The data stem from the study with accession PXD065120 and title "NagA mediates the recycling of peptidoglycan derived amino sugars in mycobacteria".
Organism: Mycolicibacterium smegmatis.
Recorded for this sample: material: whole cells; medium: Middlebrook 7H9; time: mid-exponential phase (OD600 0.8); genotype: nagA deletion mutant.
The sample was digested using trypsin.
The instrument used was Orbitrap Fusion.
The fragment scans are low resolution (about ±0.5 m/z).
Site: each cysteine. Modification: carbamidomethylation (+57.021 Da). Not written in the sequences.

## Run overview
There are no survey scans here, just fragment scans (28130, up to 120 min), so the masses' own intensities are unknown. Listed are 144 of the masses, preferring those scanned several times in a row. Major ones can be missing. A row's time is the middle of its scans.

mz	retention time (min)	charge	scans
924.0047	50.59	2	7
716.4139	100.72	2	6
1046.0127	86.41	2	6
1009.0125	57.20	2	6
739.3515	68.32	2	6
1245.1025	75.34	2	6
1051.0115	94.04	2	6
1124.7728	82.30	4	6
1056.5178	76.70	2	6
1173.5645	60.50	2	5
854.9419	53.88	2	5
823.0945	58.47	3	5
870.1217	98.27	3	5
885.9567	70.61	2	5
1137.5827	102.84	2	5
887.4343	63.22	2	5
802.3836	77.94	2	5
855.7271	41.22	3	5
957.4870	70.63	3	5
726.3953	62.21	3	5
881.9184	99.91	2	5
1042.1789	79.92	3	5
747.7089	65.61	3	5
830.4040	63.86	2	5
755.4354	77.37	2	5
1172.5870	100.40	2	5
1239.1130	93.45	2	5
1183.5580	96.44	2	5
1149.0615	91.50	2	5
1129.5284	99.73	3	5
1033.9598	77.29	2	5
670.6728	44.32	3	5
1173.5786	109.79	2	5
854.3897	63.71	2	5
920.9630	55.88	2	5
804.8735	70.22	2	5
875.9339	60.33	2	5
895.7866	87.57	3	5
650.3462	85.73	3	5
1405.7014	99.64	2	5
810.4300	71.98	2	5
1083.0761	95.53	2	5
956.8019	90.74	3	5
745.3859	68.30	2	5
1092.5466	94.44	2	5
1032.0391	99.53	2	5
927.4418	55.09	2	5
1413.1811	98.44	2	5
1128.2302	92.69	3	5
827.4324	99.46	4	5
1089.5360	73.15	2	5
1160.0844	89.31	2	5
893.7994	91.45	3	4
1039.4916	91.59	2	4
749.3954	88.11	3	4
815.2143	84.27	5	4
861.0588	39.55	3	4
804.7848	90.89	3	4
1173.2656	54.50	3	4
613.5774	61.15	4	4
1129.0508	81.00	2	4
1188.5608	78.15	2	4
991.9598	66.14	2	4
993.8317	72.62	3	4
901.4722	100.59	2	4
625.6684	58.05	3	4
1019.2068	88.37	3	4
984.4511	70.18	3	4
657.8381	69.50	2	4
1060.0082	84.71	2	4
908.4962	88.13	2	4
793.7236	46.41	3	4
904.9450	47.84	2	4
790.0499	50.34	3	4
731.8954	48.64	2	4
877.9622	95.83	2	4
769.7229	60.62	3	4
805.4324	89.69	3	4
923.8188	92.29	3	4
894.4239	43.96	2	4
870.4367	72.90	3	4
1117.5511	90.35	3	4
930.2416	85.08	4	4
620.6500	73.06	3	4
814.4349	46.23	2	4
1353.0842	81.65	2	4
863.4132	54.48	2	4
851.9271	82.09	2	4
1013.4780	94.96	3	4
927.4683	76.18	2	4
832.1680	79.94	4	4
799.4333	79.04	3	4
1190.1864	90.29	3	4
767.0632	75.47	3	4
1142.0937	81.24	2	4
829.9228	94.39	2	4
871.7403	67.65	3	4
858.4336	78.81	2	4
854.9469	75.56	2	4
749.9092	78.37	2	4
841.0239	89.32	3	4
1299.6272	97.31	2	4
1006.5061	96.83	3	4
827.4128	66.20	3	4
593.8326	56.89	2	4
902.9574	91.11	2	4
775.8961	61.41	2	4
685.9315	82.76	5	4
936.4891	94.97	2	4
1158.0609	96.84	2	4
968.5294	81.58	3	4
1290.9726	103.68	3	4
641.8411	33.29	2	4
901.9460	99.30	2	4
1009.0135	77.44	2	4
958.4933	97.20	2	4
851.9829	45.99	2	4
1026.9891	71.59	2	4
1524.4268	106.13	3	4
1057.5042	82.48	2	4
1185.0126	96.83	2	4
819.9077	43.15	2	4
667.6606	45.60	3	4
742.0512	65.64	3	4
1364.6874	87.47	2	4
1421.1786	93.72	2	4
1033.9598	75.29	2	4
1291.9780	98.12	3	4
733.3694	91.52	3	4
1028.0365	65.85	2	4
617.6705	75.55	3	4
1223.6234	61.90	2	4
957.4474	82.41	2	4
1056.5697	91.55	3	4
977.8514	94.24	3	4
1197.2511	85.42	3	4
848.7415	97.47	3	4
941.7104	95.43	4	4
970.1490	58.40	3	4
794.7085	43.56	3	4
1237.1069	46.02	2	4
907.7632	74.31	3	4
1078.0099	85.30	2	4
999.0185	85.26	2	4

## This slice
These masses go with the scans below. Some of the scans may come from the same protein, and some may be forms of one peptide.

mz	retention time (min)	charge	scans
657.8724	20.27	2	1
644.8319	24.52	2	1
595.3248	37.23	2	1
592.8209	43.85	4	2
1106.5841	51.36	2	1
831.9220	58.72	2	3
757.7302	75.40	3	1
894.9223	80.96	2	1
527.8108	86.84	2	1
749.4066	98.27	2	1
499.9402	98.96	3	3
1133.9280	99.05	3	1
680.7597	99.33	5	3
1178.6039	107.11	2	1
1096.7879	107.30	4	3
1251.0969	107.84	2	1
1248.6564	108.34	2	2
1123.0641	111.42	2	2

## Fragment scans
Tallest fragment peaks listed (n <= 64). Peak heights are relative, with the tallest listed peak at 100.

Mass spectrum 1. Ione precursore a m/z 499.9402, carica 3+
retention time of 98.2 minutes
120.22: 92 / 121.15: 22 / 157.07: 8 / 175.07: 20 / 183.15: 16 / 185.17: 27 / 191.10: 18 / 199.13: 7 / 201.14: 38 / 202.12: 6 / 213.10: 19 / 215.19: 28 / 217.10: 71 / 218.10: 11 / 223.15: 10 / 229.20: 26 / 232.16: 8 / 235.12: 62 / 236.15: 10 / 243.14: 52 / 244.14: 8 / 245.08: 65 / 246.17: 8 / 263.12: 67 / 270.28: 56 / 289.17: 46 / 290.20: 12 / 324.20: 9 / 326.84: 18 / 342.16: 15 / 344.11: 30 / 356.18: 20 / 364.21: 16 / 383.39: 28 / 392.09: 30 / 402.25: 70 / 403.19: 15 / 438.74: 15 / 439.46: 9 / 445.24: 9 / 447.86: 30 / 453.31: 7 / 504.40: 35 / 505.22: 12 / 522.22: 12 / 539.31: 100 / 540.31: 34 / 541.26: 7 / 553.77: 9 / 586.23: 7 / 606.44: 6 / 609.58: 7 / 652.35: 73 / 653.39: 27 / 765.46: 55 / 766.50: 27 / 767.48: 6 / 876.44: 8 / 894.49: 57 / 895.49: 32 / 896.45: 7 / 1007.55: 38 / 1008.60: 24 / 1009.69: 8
ID: FDEVLELLHLGGR
Estimated confidence: confident, 99%
Alternative assignments: -
Source protein: Ferredoxin-dependent glutamate synthase 1 (MSMEG_6459, A0R684)
What each peak is: 175.07 y1+ +R, 232.16 y2+ +G, 289.17 y3+ +G, 402.25 y4+ +L, 539.31 y5+ +H, 270.28 y5++, 652.35 y6+ +L, 326.84 y6++, 765.46 y7+ +L, 383.39 y7++, 894.49 y8+ +E, 447.86 y8++, 1007.55 y9+ +L, 504.40 y9++, 553.77 y10++ +V, 263.12 b2+ +FD, 392.09 b3+ +E, 157.07 y1-H2O+, 215.19 y2-NH3+, 522.22 y5-NH3+, 438.74 y8-H2O++, 609.58 y11-H2O++, 245.08 b2-H2O+, 586.23 b5-H2O+, 235.12 a2+, 403.19 y4+ 13C, 540.31 y5+ 13C, 653.39 y6+ 13C, 766.50 y7+ 13C, 895.49 y8+ 13C, 1008.60 y9+ 13C

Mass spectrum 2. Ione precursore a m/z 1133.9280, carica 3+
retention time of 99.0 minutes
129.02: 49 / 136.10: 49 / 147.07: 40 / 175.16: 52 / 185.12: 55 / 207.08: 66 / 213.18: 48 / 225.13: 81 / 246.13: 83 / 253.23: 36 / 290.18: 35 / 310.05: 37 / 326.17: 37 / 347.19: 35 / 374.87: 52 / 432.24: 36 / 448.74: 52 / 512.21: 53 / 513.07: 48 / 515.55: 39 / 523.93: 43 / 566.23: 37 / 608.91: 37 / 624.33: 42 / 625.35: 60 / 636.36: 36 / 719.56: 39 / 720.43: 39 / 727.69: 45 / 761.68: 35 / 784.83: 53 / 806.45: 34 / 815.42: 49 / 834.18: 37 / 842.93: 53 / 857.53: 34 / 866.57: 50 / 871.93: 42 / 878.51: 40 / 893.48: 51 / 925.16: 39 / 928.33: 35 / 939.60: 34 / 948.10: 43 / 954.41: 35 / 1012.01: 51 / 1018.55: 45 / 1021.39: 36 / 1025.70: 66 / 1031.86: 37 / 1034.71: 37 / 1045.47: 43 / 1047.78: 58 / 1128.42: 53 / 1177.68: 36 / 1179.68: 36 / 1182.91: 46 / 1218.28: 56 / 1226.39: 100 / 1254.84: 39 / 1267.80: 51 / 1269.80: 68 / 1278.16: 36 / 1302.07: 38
ID: HSTPGVGLISPPPHHDIYSIEDLAQLIHDLK
Estimated confidence: confident, 98%
Alternative assignments: -
Source protein: Ferredoxin-dependent glutamate synthase 1 (MSMEG_6459, A0R684)
What each peak is: 147.07 y1+ +K, 512.21 y4+ +HDL, 625.35 y5+ +I, 866.57 y7+ +QL, 1012.01 y17++, 1177.68 y20++ +PPH, 1226.39 y21++ +P, 1269.80 y22++ +S, 1025.70 y28+++, 225.13 b2+ +HS, 326.17 b3+ +T, 290.18 b6++ +PGV, 636.36 b7+ +G, 523.93 b11++, 815.42 b16++, 871.93 b17++ +I, 1267.80 b24++, 136.10 immonium Y

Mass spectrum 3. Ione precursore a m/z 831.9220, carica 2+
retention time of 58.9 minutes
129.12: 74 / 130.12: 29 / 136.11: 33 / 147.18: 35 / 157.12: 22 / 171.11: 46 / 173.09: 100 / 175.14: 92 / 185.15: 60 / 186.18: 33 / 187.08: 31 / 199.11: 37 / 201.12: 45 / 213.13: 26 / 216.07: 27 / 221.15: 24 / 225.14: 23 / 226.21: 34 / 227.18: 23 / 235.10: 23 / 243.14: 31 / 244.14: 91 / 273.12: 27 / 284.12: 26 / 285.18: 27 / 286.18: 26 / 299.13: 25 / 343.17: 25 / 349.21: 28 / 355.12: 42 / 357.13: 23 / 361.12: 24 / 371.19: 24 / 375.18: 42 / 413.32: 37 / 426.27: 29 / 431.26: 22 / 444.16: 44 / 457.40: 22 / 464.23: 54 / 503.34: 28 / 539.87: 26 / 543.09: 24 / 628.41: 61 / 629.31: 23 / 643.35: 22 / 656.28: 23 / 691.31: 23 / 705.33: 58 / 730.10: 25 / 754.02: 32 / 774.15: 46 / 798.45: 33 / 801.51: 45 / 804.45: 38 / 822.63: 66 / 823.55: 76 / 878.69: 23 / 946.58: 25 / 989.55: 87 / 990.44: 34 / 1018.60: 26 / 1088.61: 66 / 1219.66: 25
ID: TVNEMVGQVGALDTTK
Estimated confidence: confident, 99%
Alternative assignments: -
Source protein: Ferredoxin-dependent glutamate synthase 1 (MSMEG_6459, A0R684)
What each peak is: 147.18 y1+ +K, 349.21 y3+ +TT, 464.23 y4+ +D, 705.33 y7+ +GAL, 804.45 y8+ +V, 989.55 y10+ +GQ, 1088.61 y11+ +V, 1219.66 y12+ +M, 201.12 b2+ +TV, 444.16 b4+ +NE, 129.12 y1-H2O+, 426.27 b4-H2O+, 656.28 b6-H2O+, 173.09 a2+, 822.63 precursor-H2O++, 990.44 y10+ 13C

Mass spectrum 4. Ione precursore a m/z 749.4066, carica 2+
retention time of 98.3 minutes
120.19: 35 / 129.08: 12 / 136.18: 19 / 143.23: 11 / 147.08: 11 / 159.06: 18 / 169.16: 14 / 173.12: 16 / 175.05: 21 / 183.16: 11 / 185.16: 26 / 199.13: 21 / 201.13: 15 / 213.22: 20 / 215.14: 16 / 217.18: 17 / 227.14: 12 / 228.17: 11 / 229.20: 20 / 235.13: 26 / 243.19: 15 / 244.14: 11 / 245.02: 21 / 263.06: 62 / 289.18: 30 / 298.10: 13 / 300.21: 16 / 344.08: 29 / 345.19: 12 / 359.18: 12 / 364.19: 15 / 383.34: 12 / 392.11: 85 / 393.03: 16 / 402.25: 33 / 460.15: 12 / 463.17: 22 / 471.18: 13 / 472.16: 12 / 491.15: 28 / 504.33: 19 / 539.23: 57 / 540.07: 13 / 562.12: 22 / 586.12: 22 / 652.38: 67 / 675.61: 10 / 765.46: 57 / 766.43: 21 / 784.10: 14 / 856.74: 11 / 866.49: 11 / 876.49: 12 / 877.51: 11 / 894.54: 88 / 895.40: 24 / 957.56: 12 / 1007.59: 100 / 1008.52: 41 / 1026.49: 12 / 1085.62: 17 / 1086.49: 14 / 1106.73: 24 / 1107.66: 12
The same neutral mass as scan 1, at another charge and at about the same time. Shared peaks include scan 1's y4+, y5+, y6+, y7+, y7++, y8+, y9+ and y9++.
ID: FDEVLELLHLGGR
Estimated confidence: confident, 99%
Alternative assignments: -
Source protein: Ferredoxin-dependent glutamate synthase 1 (MSMEG_6459, A0R684)
What each peak is: 175.05 y1+ +R, 289.18 y3+ +GG, 402.25 y4+ +L, 539.23 y5+ +H, 652.38 y6+ +L, 765.46 y7+ +L, 383.34 y7++, 894.54 y8+ +E, 1007.59 y9+ +L, 504.33 y9++, 1106.73 y10+ +V, 263.06 b2+ +FD, 392.11 b3+ +E, 491.15 b4+ +V, 215.14 y2-NH3+, 876.49 y8-H2O+, 245.02 b2-H2O+, 235.13 a2+, 364.19 a3+, 463.17 a4+, 393.03 b3+ 13C, 540.07 y5+ 13C, 766.43 y7+ 13C, 895.40 y8+ 13C, 1008.52 y9+ 13C, 1107.66 y10+ 13C

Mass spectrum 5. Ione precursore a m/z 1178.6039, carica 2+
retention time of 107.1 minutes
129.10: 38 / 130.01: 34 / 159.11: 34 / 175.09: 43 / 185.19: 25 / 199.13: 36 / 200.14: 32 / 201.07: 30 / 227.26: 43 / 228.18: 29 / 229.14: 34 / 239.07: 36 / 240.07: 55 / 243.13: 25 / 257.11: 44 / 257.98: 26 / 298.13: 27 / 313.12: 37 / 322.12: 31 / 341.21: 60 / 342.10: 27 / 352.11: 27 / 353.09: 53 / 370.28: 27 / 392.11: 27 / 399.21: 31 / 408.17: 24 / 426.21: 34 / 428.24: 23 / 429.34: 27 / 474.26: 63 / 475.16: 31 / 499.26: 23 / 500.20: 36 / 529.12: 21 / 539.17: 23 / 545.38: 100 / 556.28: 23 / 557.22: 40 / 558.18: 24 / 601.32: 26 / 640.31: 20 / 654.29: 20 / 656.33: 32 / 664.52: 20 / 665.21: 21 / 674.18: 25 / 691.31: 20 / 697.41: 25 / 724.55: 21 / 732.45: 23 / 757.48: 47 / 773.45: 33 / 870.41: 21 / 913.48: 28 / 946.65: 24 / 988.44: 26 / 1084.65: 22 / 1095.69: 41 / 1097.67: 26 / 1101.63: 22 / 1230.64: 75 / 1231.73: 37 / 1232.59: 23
ID: QQIFGYTYEELNLLVAPMAR
Estimated confidence: probable, 90%
Alternative assignments: -
Source protein: Ferredoxin-dependent glutamate synthase 1 (MSMEG_6459, A0R684)
What each peak is: 175.09 y1+ +R, 474.26 y4+ +PMA, 545.38 y5+ +A, 757.48 y7+ +LV, 870.41 y8+ +L, 1097.67 y10+ +LN, 257.11 b2+ +QQ, 370.28 b3+ +I, 239.07 b2-H2O+, 240.07 b2-NH3+, 352.11 b3-H2O+, 499.26 b4-H2O+, 500.20 b4-NH3+, 556.28 b5-H2O+, 229.14 a2+

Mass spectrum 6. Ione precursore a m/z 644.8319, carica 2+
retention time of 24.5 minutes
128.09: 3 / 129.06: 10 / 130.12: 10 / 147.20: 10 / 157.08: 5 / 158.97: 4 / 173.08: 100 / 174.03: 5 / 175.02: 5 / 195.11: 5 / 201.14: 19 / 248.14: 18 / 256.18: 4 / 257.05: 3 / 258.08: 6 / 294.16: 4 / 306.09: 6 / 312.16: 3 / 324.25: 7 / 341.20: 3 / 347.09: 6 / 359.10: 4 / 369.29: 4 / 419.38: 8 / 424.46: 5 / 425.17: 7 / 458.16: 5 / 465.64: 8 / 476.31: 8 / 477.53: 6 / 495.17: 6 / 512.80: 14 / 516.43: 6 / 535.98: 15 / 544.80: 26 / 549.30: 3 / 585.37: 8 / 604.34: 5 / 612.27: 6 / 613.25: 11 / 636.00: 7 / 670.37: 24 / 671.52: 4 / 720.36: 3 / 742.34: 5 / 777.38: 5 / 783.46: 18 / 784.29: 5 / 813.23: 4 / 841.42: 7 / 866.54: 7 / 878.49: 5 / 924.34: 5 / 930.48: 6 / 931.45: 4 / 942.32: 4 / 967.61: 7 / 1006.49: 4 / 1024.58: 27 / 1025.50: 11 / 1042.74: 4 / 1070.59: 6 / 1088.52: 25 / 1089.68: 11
ID: TVGTM[Oxidation]LGHEVTK
Estimated confidence: confident, 99%
Alternative assignments: -
Source protein: Ferredoxin-dependent glutamate synthase 1 (MSMEG_6459, A0R684)
What each peak is: 147.20 y1+ +K, 248.14 y2+ +T, 347.09 y3+ +V, 476.31 y4+ +E, 613.25 y5+ +H, 670.37 y6+ +G, 783.46 y7+ +L, 930.48 y8+ +M[Oxidation], 1088.52 y10+ +GT, 544.80 y10++, 201.14 b2+ +TV, 258.08 b3+ +G, 129.06 y1-H2O+, 1070.59 y10-H2O+, 535.98 y10-H2O++, 585.37 y11-H2O++, 341.20 b4-H2O+, 924.34 b9-H2O+, 173.08 a2+, 671.52 y6+ 13C, 784.29 y7+ 13C, 931.45 y8+ 13C, 1089.68 y10+ 13C

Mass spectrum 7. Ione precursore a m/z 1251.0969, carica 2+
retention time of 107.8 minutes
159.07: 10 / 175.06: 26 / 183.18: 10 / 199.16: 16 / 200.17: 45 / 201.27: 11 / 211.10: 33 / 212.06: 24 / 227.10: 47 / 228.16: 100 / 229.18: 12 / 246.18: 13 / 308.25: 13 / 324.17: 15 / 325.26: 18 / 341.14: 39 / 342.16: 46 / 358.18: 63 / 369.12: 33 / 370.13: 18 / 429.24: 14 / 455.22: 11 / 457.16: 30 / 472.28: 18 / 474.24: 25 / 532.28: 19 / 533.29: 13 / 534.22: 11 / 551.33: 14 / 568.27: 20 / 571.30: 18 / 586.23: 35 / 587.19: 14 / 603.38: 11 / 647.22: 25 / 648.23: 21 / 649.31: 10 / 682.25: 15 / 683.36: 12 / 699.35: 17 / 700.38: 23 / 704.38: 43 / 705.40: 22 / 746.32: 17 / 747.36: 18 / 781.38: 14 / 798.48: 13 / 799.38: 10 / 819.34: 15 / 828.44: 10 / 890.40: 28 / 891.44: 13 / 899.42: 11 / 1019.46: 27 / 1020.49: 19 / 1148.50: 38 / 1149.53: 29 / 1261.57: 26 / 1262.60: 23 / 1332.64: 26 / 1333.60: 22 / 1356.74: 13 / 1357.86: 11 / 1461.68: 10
ID: NLNPEMVEIEALEEADTEWLR
Estimated confidence: confident, 99%
Alternative assignments: -
Source protein: Ferredoxin-dependent glutamate synthase 1 (MSMEG_6459, A0R684)
What each peak is: 175.06 y1+ +R, 474.24 y3+ +WL, 603.38 y4+ +E, 704.38 y5+ +T, 819.34 y6+ +D, 890.40 y7+ +A, 1019.46 y8+ +E, 1148.50 y9+ +E, 1261.57 y10+ +L, 1332.64 y11+ +A, 1461.68 y12+ +E, 228.16 b2+ +NL, 342.16 b3+ +N, 568.27 b5+ +PE, 699.35 b6+ +M, 798.48 b7+ +V, 457.16 y3-NH3+, 586.23 y4-NH3+, 211.10 b2-NH3+, 324.17 b3-H2O+, 325.26 b3-NH3+, 551.33 b5-NH3+, 682.25 b6-NH3+, 781.38 b7-NH3+, 200.17 a2+, 899.42 a8+, 159.07 immonium W, 587.19 y4-NH3+ 13C, 705.40 y5+ 13C, 891.44 y7+ 13C, 1020.49 y8+ 13C, 1149.53 y9+ 13C, 1262.60 y10+ 13C, 1333.60 y11+ 13C

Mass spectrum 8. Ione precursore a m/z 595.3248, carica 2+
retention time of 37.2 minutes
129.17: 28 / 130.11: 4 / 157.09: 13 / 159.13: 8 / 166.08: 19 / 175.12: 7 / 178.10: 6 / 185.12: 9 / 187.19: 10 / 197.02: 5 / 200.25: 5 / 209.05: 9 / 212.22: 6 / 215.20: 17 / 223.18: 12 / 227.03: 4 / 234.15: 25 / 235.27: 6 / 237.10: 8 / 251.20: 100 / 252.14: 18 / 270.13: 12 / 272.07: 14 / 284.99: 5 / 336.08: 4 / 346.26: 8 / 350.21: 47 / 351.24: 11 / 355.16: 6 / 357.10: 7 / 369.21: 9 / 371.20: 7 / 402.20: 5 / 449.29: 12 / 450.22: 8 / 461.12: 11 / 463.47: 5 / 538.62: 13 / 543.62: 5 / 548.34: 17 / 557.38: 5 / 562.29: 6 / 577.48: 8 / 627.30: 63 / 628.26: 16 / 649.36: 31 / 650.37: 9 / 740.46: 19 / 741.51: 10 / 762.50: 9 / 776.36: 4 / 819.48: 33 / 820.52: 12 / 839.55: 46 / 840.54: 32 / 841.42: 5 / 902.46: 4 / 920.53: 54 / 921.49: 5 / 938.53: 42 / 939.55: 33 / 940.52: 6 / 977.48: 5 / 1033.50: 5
ID: GVITGLTSDQAK
Estimated confidence: confident, 99%
Alternative assignments: -
Source protein: Ferredoxin-dependent glutamate synthase 1 (MSMEG_6459, A0R684)
What each peak is: 346.26 y3+ +QAK, 548.34 y5+ +SD, 649.36 y6+ +T, 762.50 y7+ +L, 819.48 y8+ +G, 920.53 y9+ +T, 1033.50 y10+ +I, 157.09 b2+ +GV, 270.13 b3+ +I, 371.20 b4+ +T, 200.25 y2-H2O+, 902.46 y9-H2O+, 129.17 a2+ or y1-H2O+, 461.12 y9++ or y4+, 650.37 y6+ 13C, 820.52 y8+ 13C, 921.49 y9+ 13C

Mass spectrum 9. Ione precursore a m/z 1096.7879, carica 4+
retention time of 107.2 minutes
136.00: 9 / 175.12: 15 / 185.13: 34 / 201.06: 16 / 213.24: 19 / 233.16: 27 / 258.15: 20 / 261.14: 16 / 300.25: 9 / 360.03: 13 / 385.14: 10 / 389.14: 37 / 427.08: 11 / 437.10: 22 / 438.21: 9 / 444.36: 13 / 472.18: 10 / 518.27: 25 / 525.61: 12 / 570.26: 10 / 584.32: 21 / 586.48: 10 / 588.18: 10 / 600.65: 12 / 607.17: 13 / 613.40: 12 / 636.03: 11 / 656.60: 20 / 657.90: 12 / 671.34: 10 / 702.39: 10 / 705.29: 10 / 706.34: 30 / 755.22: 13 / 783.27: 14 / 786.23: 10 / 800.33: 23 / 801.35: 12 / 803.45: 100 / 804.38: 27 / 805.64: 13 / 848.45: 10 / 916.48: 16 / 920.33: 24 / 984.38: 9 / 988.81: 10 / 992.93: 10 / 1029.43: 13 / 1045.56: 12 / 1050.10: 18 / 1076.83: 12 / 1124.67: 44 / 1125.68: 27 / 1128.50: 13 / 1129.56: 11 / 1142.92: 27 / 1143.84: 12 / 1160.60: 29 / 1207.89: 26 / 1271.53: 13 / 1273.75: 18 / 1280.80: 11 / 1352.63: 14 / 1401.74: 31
ID: IVDDEEVKAELAAAEPYQEWLEQGLFHLDELPPGDYVR
Estimated confidence: probable, 90%
Alternative assignments: -
Source protein: Ferredoxin-dependent glutamate synthase 1 (MSMEG_6459, A0R684)
What each peak is: 175.12 y1+ +R, 706.34 y6+, 803.45 y7+ +P, 916.48 y8+ +L, 1045.56 y9+ +E, 1160.60 y10+ +D, 1273.75 y11+ +L, 1142.92 y19++, 1352.63 y22++ +YQE, 213.24 b2+ +IV, 800.33 b7+, 1128.50 b10+ +KAE, 185.13 a2+, 300.25 a3+, 136.00 immonium Y, 801.35 b7+ 13C, 804.38 y7+ 13C, 1129.56 b10+ 13C

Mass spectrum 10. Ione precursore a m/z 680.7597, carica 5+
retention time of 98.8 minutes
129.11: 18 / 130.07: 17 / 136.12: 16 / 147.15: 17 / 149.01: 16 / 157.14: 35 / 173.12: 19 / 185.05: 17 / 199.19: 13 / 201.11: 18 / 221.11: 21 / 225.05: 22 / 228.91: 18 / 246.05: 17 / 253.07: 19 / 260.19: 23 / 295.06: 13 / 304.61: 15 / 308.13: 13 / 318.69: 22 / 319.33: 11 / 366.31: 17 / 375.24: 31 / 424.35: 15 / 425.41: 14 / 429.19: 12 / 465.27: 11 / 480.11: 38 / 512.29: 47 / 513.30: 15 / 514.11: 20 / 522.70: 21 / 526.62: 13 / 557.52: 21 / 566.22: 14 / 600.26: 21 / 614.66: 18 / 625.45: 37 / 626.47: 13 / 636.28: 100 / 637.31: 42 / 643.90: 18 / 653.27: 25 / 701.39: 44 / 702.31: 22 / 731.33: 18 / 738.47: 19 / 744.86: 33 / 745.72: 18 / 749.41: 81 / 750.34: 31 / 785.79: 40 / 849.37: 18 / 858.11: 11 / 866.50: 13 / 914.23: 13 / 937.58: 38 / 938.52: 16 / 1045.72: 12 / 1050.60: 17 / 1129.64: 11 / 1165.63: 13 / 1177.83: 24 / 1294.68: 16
The same neutral mass as scan 2, at another charge and at about the same time. Recurring here: scan 2's b2+, b7+, y1+, y4+, y5+, y7+ and y20++.
ID: HSTPGVGLISPPPHHDIYSIEDLAQLIHDLK
Estimated confidence: confident, 99%
Alternative assignments: -
Source protein: Ferredoxin-dependent glutamate synthase 1 (MSMEG_6459, A0R684)
What each peak is: 147.15 y1+ +K, 260.19 y2+ +L, 375.24 y3+ +D, 512.29 y4+ +H, 625.45 y5+ +I, 738.47 y6+ +L, 866.50 y7+ +Q, 937.58 y8+ +A, 1050.60 y9+ +L, 1165.63 y10+ +D, 1294.68 y11+ +E, 1177.83 y20++, 785.79 y20+++, 225.05 b2+ +HS, 480.11 b5+ +TPG, 636.28 b7+ +VG, 318.69 b7++, 749.41 b8+ +L, 129.11 y1-H2O+, 308.13 b3-H2O+, 731.33 b8-H2O+, 136.12 immonium Y, 513.30 y4+ 13C, 626.47 y5+ 13C, 637.31 b7+ 13C, 750.34 b8+ 13C, 938.52 y8+ 13C

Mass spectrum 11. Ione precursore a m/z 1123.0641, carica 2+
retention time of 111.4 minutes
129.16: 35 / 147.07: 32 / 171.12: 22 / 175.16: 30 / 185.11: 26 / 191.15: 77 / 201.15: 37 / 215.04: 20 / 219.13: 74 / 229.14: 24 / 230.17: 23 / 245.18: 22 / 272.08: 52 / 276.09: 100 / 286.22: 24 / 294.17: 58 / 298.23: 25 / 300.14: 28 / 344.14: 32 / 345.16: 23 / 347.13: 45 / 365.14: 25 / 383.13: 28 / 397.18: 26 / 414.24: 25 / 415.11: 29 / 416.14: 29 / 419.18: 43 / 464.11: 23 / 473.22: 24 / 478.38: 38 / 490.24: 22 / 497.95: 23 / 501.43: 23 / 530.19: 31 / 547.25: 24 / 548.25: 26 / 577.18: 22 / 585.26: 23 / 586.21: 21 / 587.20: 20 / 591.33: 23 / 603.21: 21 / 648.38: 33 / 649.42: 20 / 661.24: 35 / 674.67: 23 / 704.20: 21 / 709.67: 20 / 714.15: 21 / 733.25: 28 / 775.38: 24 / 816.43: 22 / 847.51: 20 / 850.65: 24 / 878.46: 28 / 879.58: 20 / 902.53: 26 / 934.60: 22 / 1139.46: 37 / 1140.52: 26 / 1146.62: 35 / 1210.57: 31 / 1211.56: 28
ID: AFGVDPSTFIANFTEGLALM[Oxidation]K
Estimated confidence: confident, 99%
Alternative assignments: -
Source protein: Luciferase-like domain-containing protein (MSMEG_1475, A0QSG9)
What each peak is: 147.07 y1+ +K, 294.17 y2+ +M[Oxidation], 478.38 y4+ +AL, 591.33 y5+ +L, 648.38 y6+ +G, 878.46 y8+ +TE, 1139.46 y10+ +NF, 1210.57 y11+ +A, 219.13 b2+ +AF, 276.09 b3+ +G, 490.24 b5+ +VD, 775.38 b8+ +PST, 129.16 y1-H2O+, 201.15 b2-H2O+, 191.15 a2+, 879.58 y8+ 13C, 1140.52 y10+ 13C, 1211.56 y11+ 13C

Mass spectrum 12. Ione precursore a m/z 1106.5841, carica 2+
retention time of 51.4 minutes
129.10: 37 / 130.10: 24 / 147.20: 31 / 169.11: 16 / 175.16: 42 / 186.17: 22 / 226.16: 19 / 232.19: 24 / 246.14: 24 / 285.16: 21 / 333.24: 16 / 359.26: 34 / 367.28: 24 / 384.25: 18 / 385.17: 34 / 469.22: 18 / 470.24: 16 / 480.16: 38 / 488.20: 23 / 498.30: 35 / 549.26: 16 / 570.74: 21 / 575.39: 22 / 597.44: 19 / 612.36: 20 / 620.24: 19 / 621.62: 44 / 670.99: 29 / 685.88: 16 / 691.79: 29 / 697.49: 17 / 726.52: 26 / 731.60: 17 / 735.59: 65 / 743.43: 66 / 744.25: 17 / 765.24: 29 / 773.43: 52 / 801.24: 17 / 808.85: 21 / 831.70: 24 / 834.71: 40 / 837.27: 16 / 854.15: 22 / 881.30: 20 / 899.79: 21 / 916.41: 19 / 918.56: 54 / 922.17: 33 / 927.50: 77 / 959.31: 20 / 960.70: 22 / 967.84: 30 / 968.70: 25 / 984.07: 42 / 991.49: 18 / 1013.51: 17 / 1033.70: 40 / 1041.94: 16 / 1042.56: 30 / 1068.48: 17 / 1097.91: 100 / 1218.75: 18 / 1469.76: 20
ID: EGHRPPVPIEEVEPASEIVK
Estimated confidence: confident, 99%
Alternative assignments: -
Source protein: Ferredoxin-dependent glutamate synthase 1 (MSMEG_6459, A0R684)
What each peak is: 147.20 y1+ +K, 246.14 y2+ +V, 359.26 y3+ +I, 488.20 y4+ +E, 575.39 y5+ +S, 743.43 y7+ +PA, 1013.51 y18++, 1042.56 y19++ +G, 480.16 b4+, 773.43 b7+ +PPV, 670.99 b12++, 1469.76 b13+ +E, 735.59 b13++, 927.50 b17++, 984.07 b18++ +I, 1033.70 b19++ +V, 129.10 y1-H2O+, 169.11 b2-H2O+, 549.26 a5+, 1097.91 precursor-H2O++, 744.25 y7+ 13C

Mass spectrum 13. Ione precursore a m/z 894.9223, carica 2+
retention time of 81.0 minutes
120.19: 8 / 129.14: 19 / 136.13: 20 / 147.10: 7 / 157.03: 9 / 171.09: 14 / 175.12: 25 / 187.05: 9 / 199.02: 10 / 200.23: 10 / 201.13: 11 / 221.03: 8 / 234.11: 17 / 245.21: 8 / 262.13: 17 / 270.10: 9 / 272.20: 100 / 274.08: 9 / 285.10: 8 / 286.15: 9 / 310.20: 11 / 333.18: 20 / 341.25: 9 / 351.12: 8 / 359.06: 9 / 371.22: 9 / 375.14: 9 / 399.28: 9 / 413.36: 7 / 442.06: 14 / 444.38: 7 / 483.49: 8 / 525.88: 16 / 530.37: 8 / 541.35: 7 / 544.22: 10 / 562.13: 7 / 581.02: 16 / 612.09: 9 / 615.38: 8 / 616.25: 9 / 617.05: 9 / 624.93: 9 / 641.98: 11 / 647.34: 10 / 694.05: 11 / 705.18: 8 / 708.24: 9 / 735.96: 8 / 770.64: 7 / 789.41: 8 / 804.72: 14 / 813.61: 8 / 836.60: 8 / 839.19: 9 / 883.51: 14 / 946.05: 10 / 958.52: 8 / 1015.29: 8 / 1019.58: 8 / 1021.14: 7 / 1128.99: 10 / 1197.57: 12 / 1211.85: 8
ID: NFAAGMSGGIAYVYDPR
Estimated confidence: probable, 90%
Alternative assignments: -
Source protein: Ferredoxin-dependent glutamate synthase 1 (MSMEG_6459, A0R684)
What each peak is: 175.12 y1+ +R, 272.20 y2+ +P, 883.51 y7+, 1197.57 y11+, 262.13 b2+ +NF, 333.18 b3+ +A, 157.03 y1-H2O+, 245.21 b2-NH3+, 444.38 b5-NH3+, 234.11 a2+, 120.19 immonium F, 136.13 immonium Y

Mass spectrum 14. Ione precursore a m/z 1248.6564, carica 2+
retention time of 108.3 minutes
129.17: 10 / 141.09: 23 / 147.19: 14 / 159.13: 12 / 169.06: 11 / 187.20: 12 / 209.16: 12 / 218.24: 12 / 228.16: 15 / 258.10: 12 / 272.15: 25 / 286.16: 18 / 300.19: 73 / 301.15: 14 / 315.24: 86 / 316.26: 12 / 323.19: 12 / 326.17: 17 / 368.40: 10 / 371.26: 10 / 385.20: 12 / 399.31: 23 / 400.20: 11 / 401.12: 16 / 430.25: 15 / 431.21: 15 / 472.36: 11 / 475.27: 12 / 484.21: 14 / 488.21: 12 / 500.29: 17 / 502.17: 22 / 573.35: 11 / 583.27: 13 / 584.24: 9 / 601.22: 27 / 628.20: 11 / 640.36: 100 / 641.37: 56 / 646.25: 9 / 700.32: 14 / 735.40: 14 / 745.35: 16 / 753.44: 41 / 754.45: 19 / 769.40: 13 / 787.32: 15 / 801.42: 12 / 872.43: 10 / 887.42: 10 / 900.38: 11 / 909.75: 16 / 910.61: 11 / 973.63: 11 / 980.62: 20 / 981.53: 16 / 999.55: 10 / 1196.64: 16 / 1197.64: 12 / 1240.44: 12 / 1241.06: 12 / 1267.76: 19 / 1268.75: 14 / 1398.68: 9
ID: IWVTDDGLVVMASEAGVLPLDPAK
Estimated confidence: confident, 99%
Alternative assignments: -
Source protein: Ferredoxin-dependent glutamate synthase 1 (MSMEG_6459, A0R684)
What each peak is: 147.19 y1+ +K, 218.24 y2+ +A, 315.24 y3+ +P, 430.25 y4+ +D, 640.36 y6+ +PL, 753.44 y7+ +L, 980.62 y10+ +AGV, 1196.64 y12+ +SE, 1267.76 y13+ +A, 1398.68 y14+ +M, 300.19 b2+ +IW, 399.31 b3+ +V, 500.29 b4+ +T, 787.32 b7+ +DDG, 900.38 b8+ +L, 999.55 b9+ +V, 129.17 y1-H2O+, 769.40 b7-H2O+, 272.15 a2+, 371.26 a3+, 472.36 a4+, 872.43 a8+, 159.13 immonium W, 754.45 y7+ 13C, 1197.64 y12+ 13C, 1268.75 y13+ 13C

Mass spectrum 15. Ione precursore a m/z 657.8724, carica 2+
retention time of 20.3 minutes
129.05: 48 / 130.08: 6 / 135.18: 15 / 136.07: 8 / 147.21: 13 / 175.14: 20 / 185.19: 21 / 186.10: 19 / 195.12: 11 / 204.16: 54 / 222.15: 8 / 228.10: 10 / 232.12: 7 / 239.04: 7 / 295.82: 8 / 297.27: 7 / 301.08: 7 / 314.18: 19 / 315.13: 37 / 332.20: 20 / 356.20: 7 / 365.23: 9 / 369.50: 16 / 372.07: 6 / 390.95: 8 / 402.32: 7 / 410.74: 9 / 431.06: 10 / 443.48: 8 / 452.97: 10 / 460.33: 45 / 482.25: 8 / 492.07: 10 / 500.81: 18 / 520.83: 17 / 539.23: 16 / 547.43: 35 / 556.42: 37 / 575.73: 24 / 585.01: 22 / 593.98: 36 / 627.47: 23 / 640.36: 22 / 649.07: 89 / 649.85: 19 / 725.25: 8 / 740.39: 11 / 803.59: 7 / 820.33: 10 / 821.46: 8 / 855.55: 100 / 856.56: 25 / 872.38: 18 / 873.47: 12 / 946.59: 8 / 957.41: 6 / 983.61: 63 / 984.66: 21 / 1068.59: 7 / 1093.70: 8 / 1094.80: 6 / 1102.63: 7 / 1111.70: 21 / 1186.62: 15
ID: IVREELDKQGK
Estimated confidence: confident, 99%
Alternative assignments: -
Source protein: Luciferase-like domain-containing protein (MSMEG_1475, A0QSG9)
What each peak is: 147.21 y1+ +K, 204.16 y2+ +G, 332.20 y3+ +Q, 460.33 y4+ +K, 946.59 y8+, 1102.63 y9+ +R, 627.47 b5+, 740.39 b6+ +L, 855.55 b7+ +D, 983.61 b8+ +K, 1111.70 b9+ +Q, 556.42 b9++, 585.01 b10++ +G, 443.48 y4-NH3+, 195.12 b2-H2O+, 1093.70 b9-H2O+, 185.19 a2+, 314.18 y3-H2O+ or b5++, 649.07 precursor-H2O++, 856.56 b7+ 13C, 984.66 b8+ 13C, 1094.80 b9-H2O+ 13C

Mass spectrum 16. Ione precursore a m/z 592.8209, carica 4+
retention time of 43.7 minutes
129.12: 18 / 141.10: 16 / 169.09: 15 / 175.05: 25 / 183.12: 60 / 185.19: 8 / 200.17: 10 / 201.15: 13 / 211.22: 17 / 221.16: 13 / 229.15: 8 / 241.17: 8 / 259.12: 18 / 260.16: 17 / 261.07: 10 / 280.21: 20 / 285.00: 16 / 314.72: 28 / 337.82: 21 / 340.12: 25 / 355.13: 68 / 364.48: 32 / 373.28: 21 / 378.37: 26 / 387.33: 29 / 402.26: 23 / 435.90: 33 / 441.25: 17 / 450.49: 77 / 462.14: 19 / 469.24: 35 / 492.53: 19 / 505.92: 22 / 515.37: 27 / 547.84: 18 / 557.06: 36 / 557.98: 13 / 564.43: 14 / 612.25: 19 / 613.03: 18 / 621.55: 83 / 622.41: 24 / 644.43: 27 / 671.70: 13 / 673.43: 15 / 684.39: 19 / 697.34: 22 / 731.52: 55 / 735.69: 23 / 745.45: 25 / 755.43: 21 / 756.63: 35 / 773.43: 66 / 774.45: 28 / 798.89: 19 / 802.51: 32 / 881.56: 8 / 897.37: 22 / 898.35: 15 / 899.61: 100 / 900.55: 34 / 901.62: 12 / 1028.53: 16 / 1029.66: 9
Against scan 12, this peptide measures about 156.10 Da heavier. Recurring here: that scan's b7+ and b13++. Moved by the same mass: scan 12's y2+ to 402.26 (y3+ here), y3+ to 515.37 (y4+ here), y4+ to 644.43 (y5+ here), y5+ to 731.52 (y6+ here), y7+ to 899.61 (y8+ here).
ID: EGHRPPVPIEEVEPASEIVKR
Estimated confidence: confident, 99%
Alternative assignments: -
Source protein: Ferredoxin-dependent glutamate synthase 1 (MSMEG_6459, A0R684)
What each peak is: 175.05 y1+ +R, 402.26 y3+ +VK, 515.37 y4+ +I, 644.43 y5+ +E, 731.52 y6+ +S, 802.51 y7+ +A, 899.61 y8+ +P, 450.49 y8++, 1028.53 y9+ +E, 564.43 y10++ +V, 337.82 b6++, 773.43 b7+ +V, 387.33 b7++, 435.90 b8++ +P, 492.53 b9++ +I, 557.06 b10++ +E, 621.55 b11++ +E, 735.69 b13++ +VE, 881.56 y8-H2O+, 169.09 b2-H2O+, 755.43 b7-H2O+, 547.84 b10-H2O++, 745.45 a7+, 774.45 b7+ 13C, 900.55 y8+ 13C, 1029.66 y9+ 13C

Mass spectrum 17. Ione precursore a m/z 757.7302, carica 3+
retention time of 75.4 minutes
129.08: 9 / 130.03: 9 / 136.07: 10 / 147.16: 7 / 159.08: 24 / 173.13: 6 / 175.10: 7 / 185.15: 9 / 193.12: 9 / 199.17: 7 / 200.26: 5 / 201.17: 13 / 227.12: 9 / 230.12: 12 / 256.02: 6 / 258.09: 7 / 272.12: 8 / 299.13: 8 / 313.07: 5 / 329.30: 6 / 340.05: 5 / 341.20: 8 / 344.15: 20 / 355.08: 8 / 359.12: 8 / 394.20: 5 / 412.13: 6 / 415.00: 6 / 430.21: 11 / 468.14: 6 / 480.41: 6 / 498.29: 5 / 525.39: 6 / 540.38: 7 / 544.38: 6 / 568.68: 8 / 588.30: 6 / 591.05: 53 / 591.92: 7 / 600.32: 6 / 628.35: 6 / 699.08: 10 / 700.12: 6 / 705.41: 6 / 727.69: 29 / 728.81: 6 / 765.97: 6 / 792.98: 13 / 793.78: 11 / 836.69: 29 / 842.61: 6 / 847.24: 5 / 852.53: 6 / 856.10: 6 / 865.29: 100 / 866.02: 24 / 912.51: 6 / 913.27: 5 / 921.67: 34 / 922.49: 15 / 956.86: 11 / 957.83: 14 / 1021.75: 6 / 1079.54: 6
ID: TGAEALGSMGTDTPIAVLSARPR
Estimated confidence: confident, 99%
Alternative assignments: -
Source protein: Ferredoxin-dependent glutamate synthase 1 (MSMEG_6459, A0R684)
What each peak is: 175.10 y1+ +R, 272.12 y2+ +P, 1079.54 y10+, 540.38 y10++, 591.05 y11++ +T, 699.08 y13++ +TD, 727.69 y14++ +G, 792.98 y15++ +M, 836.69 y16++ +S, 865.29 y17++ +G, 921.67 y18++ +L, 956.86 y19++ +A, 1021.75 y20++ +E, 159.08 b2+ +TG, 230.12 b3+ +A, 359.12 b4+ +E, 430.21 b5+ +A, 600.32 b7+ +LG, 344.15 b8++ +S, 852.53 y8-NH3+, 341.20 b4-H2O+, 412.13 b5-H2O+

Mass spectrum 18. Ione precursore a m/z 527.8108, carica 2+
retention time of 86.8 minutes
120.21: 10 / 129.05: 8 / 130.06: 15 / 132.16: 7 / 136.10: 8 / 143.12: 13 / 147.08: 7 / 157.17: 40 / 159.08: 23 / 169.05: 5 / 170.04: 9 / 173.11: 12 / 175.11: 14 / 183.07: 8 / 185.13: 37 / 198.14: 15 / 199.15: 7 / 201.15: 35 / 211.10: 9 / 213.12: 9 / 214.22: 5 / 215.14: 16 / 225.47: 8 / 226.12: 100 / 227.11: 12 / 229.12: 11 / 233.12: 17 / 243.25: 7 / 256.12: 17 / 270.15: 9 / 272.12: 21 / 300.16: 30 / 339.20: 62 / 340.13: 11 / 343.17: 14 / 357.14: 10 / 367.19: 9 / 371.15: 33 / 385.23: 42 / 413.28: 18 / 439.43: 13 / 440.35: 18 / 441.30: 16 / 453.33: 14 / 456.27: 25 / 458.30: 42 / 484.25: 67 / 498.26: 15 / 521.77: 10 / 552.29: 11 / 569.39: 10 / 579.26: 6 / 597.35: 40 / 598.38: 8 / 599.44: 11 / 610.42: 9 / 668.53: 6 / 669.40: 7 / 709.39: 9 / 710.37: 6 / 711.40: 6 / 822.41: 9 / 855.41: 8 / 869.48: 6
ID: LAAEVIPQLT
Estimated confidence: confident, 99%
Alternative assignments: -
Source protein: Luciferase-like domain-containing protein (MSMEG_1475, A0QSG9)
What each peak is: 233.12 y2+ +LT, 458.30 y4+ +PQ, 185.13 b2+ +LA, 256.12 b3+ +A, 385.23 b4+ +E, 484.25 b5+ +V, 597.35 b6+ +I, 822.41 b8+ +PQ, 215.14 y2-H2O+, 343.17 y3-H2O+, 367.19 b4-H2O+, 579.26 b6-H2O+, 157.17 a2+, 357.14 a4+, 456.27 a5+, 569.39 a6+, 598.38 b6+ 13C

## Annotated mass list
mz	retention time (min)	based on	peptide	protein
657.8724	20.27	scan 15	IVREELDKQGK	Luciferase-like domain-containing protein (A0QSG9)
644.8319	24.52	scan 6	TVGTM[Oxidation]LGHEVTK	Ferredoxin-dependent glutamate synthase 1 (A0R684)
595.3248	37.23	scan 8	GVITGLTSDQAK	Ferredoxin-dependent glutamate synthase 1 (A0R684)
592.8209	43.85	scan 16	EGHRPPVPIEEVEPASEIVKR	Ferredoxin-dependent glutamate synthase 1 (A0R684)
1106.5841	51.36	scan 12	EGHRPPVPIEEVEPASEIVK	Ferredoxin-dependent glutamate synthase 1 (A0R684)
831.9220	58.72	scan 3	TVNEMVGQVGALDTTK	Ferredoxin-dependent glutamate synthase 1 (A0R684)
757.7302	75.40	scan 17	TGAEALGSMGTDTPIAVLSARPR	Ferredoxin-dependent glutamate synthase 1 (A0R684)
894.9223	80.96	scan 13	NFAAGMSGGIAYVYDPR	Ferredoxin-dependent glutamate synthase 1 (A0R684)
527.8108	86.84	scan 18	LAAEVIPQLT	Luciferase-like domain-containing protein (A0QSG9)
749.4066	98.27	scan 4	FDEVLELLHLGGR	Ferredoxin-dependent glutamate synthase 1 (A0R684)
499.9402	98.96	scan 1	FDEVLELLHLGGR	Ferredoxin-dependent glutamate synthase 1 (A0R684)
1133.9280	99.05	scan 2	HSTPGVGLISPPPHHDIYSIEDLAQLIHDLK	Ferredoxin-dependent glutamate synthase 1 (A0R684)
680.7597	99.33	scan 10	HSTPGVGLISPPPHHDIYSIEDLAQLIHDLK	Ferredoxin-dependent glutamate synthase 1 (A0R684)
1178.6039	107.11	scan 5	QQIFGYTYEELNLLVAPMAR	Ferredoxin-dependent glutamate synthase 1 (A0R684)
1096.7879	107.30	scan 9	IVDDEEVKAELAAAEPYQEWLEQGLFHLDELPPGDYVR	Ferredoxin-dependent glutamate synthase 1 (A0R684)
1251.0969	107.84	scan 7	NLNPEMVEIEALEEADTEWLR	Ferredoxin-dependent glutamate synthase 1 (A0R684)
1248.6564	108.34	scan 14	IWVTDDGLVVMASEAGVLPLDPAK	Ferredoxin-dependent glutamate synthase 1 (A0R684)
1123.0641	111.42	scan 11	AFGVDPSTFIANFTEGLALM[Oxidation]K	Luciferase-like domain-containing protein (A0QSG9)

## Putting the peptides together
- Scans 1, 2, 3, 4, 5, 6, 7, 8, 9, 10, 12, 13, 14, 16 and 17: 13 peptides of Ferredoxin-dependent glutamate synthase 1 (MSMEG_6459, A0R684). These scans cover residues 309-321, 387-410, 432-469, 479-521, 720-731, 878-898, 1004-1034, 1203-1218, 1290-1301, 1433-1449 and 1455-1475 of its 1542 residues.
- Scans 11, 15 and 18: 3 peptides of Luciferase-like domain-containing protein (MSMEG_1475, A0QSG9). These scans cover residues 129-149, 221-231 and 317-326 of its 326 residues.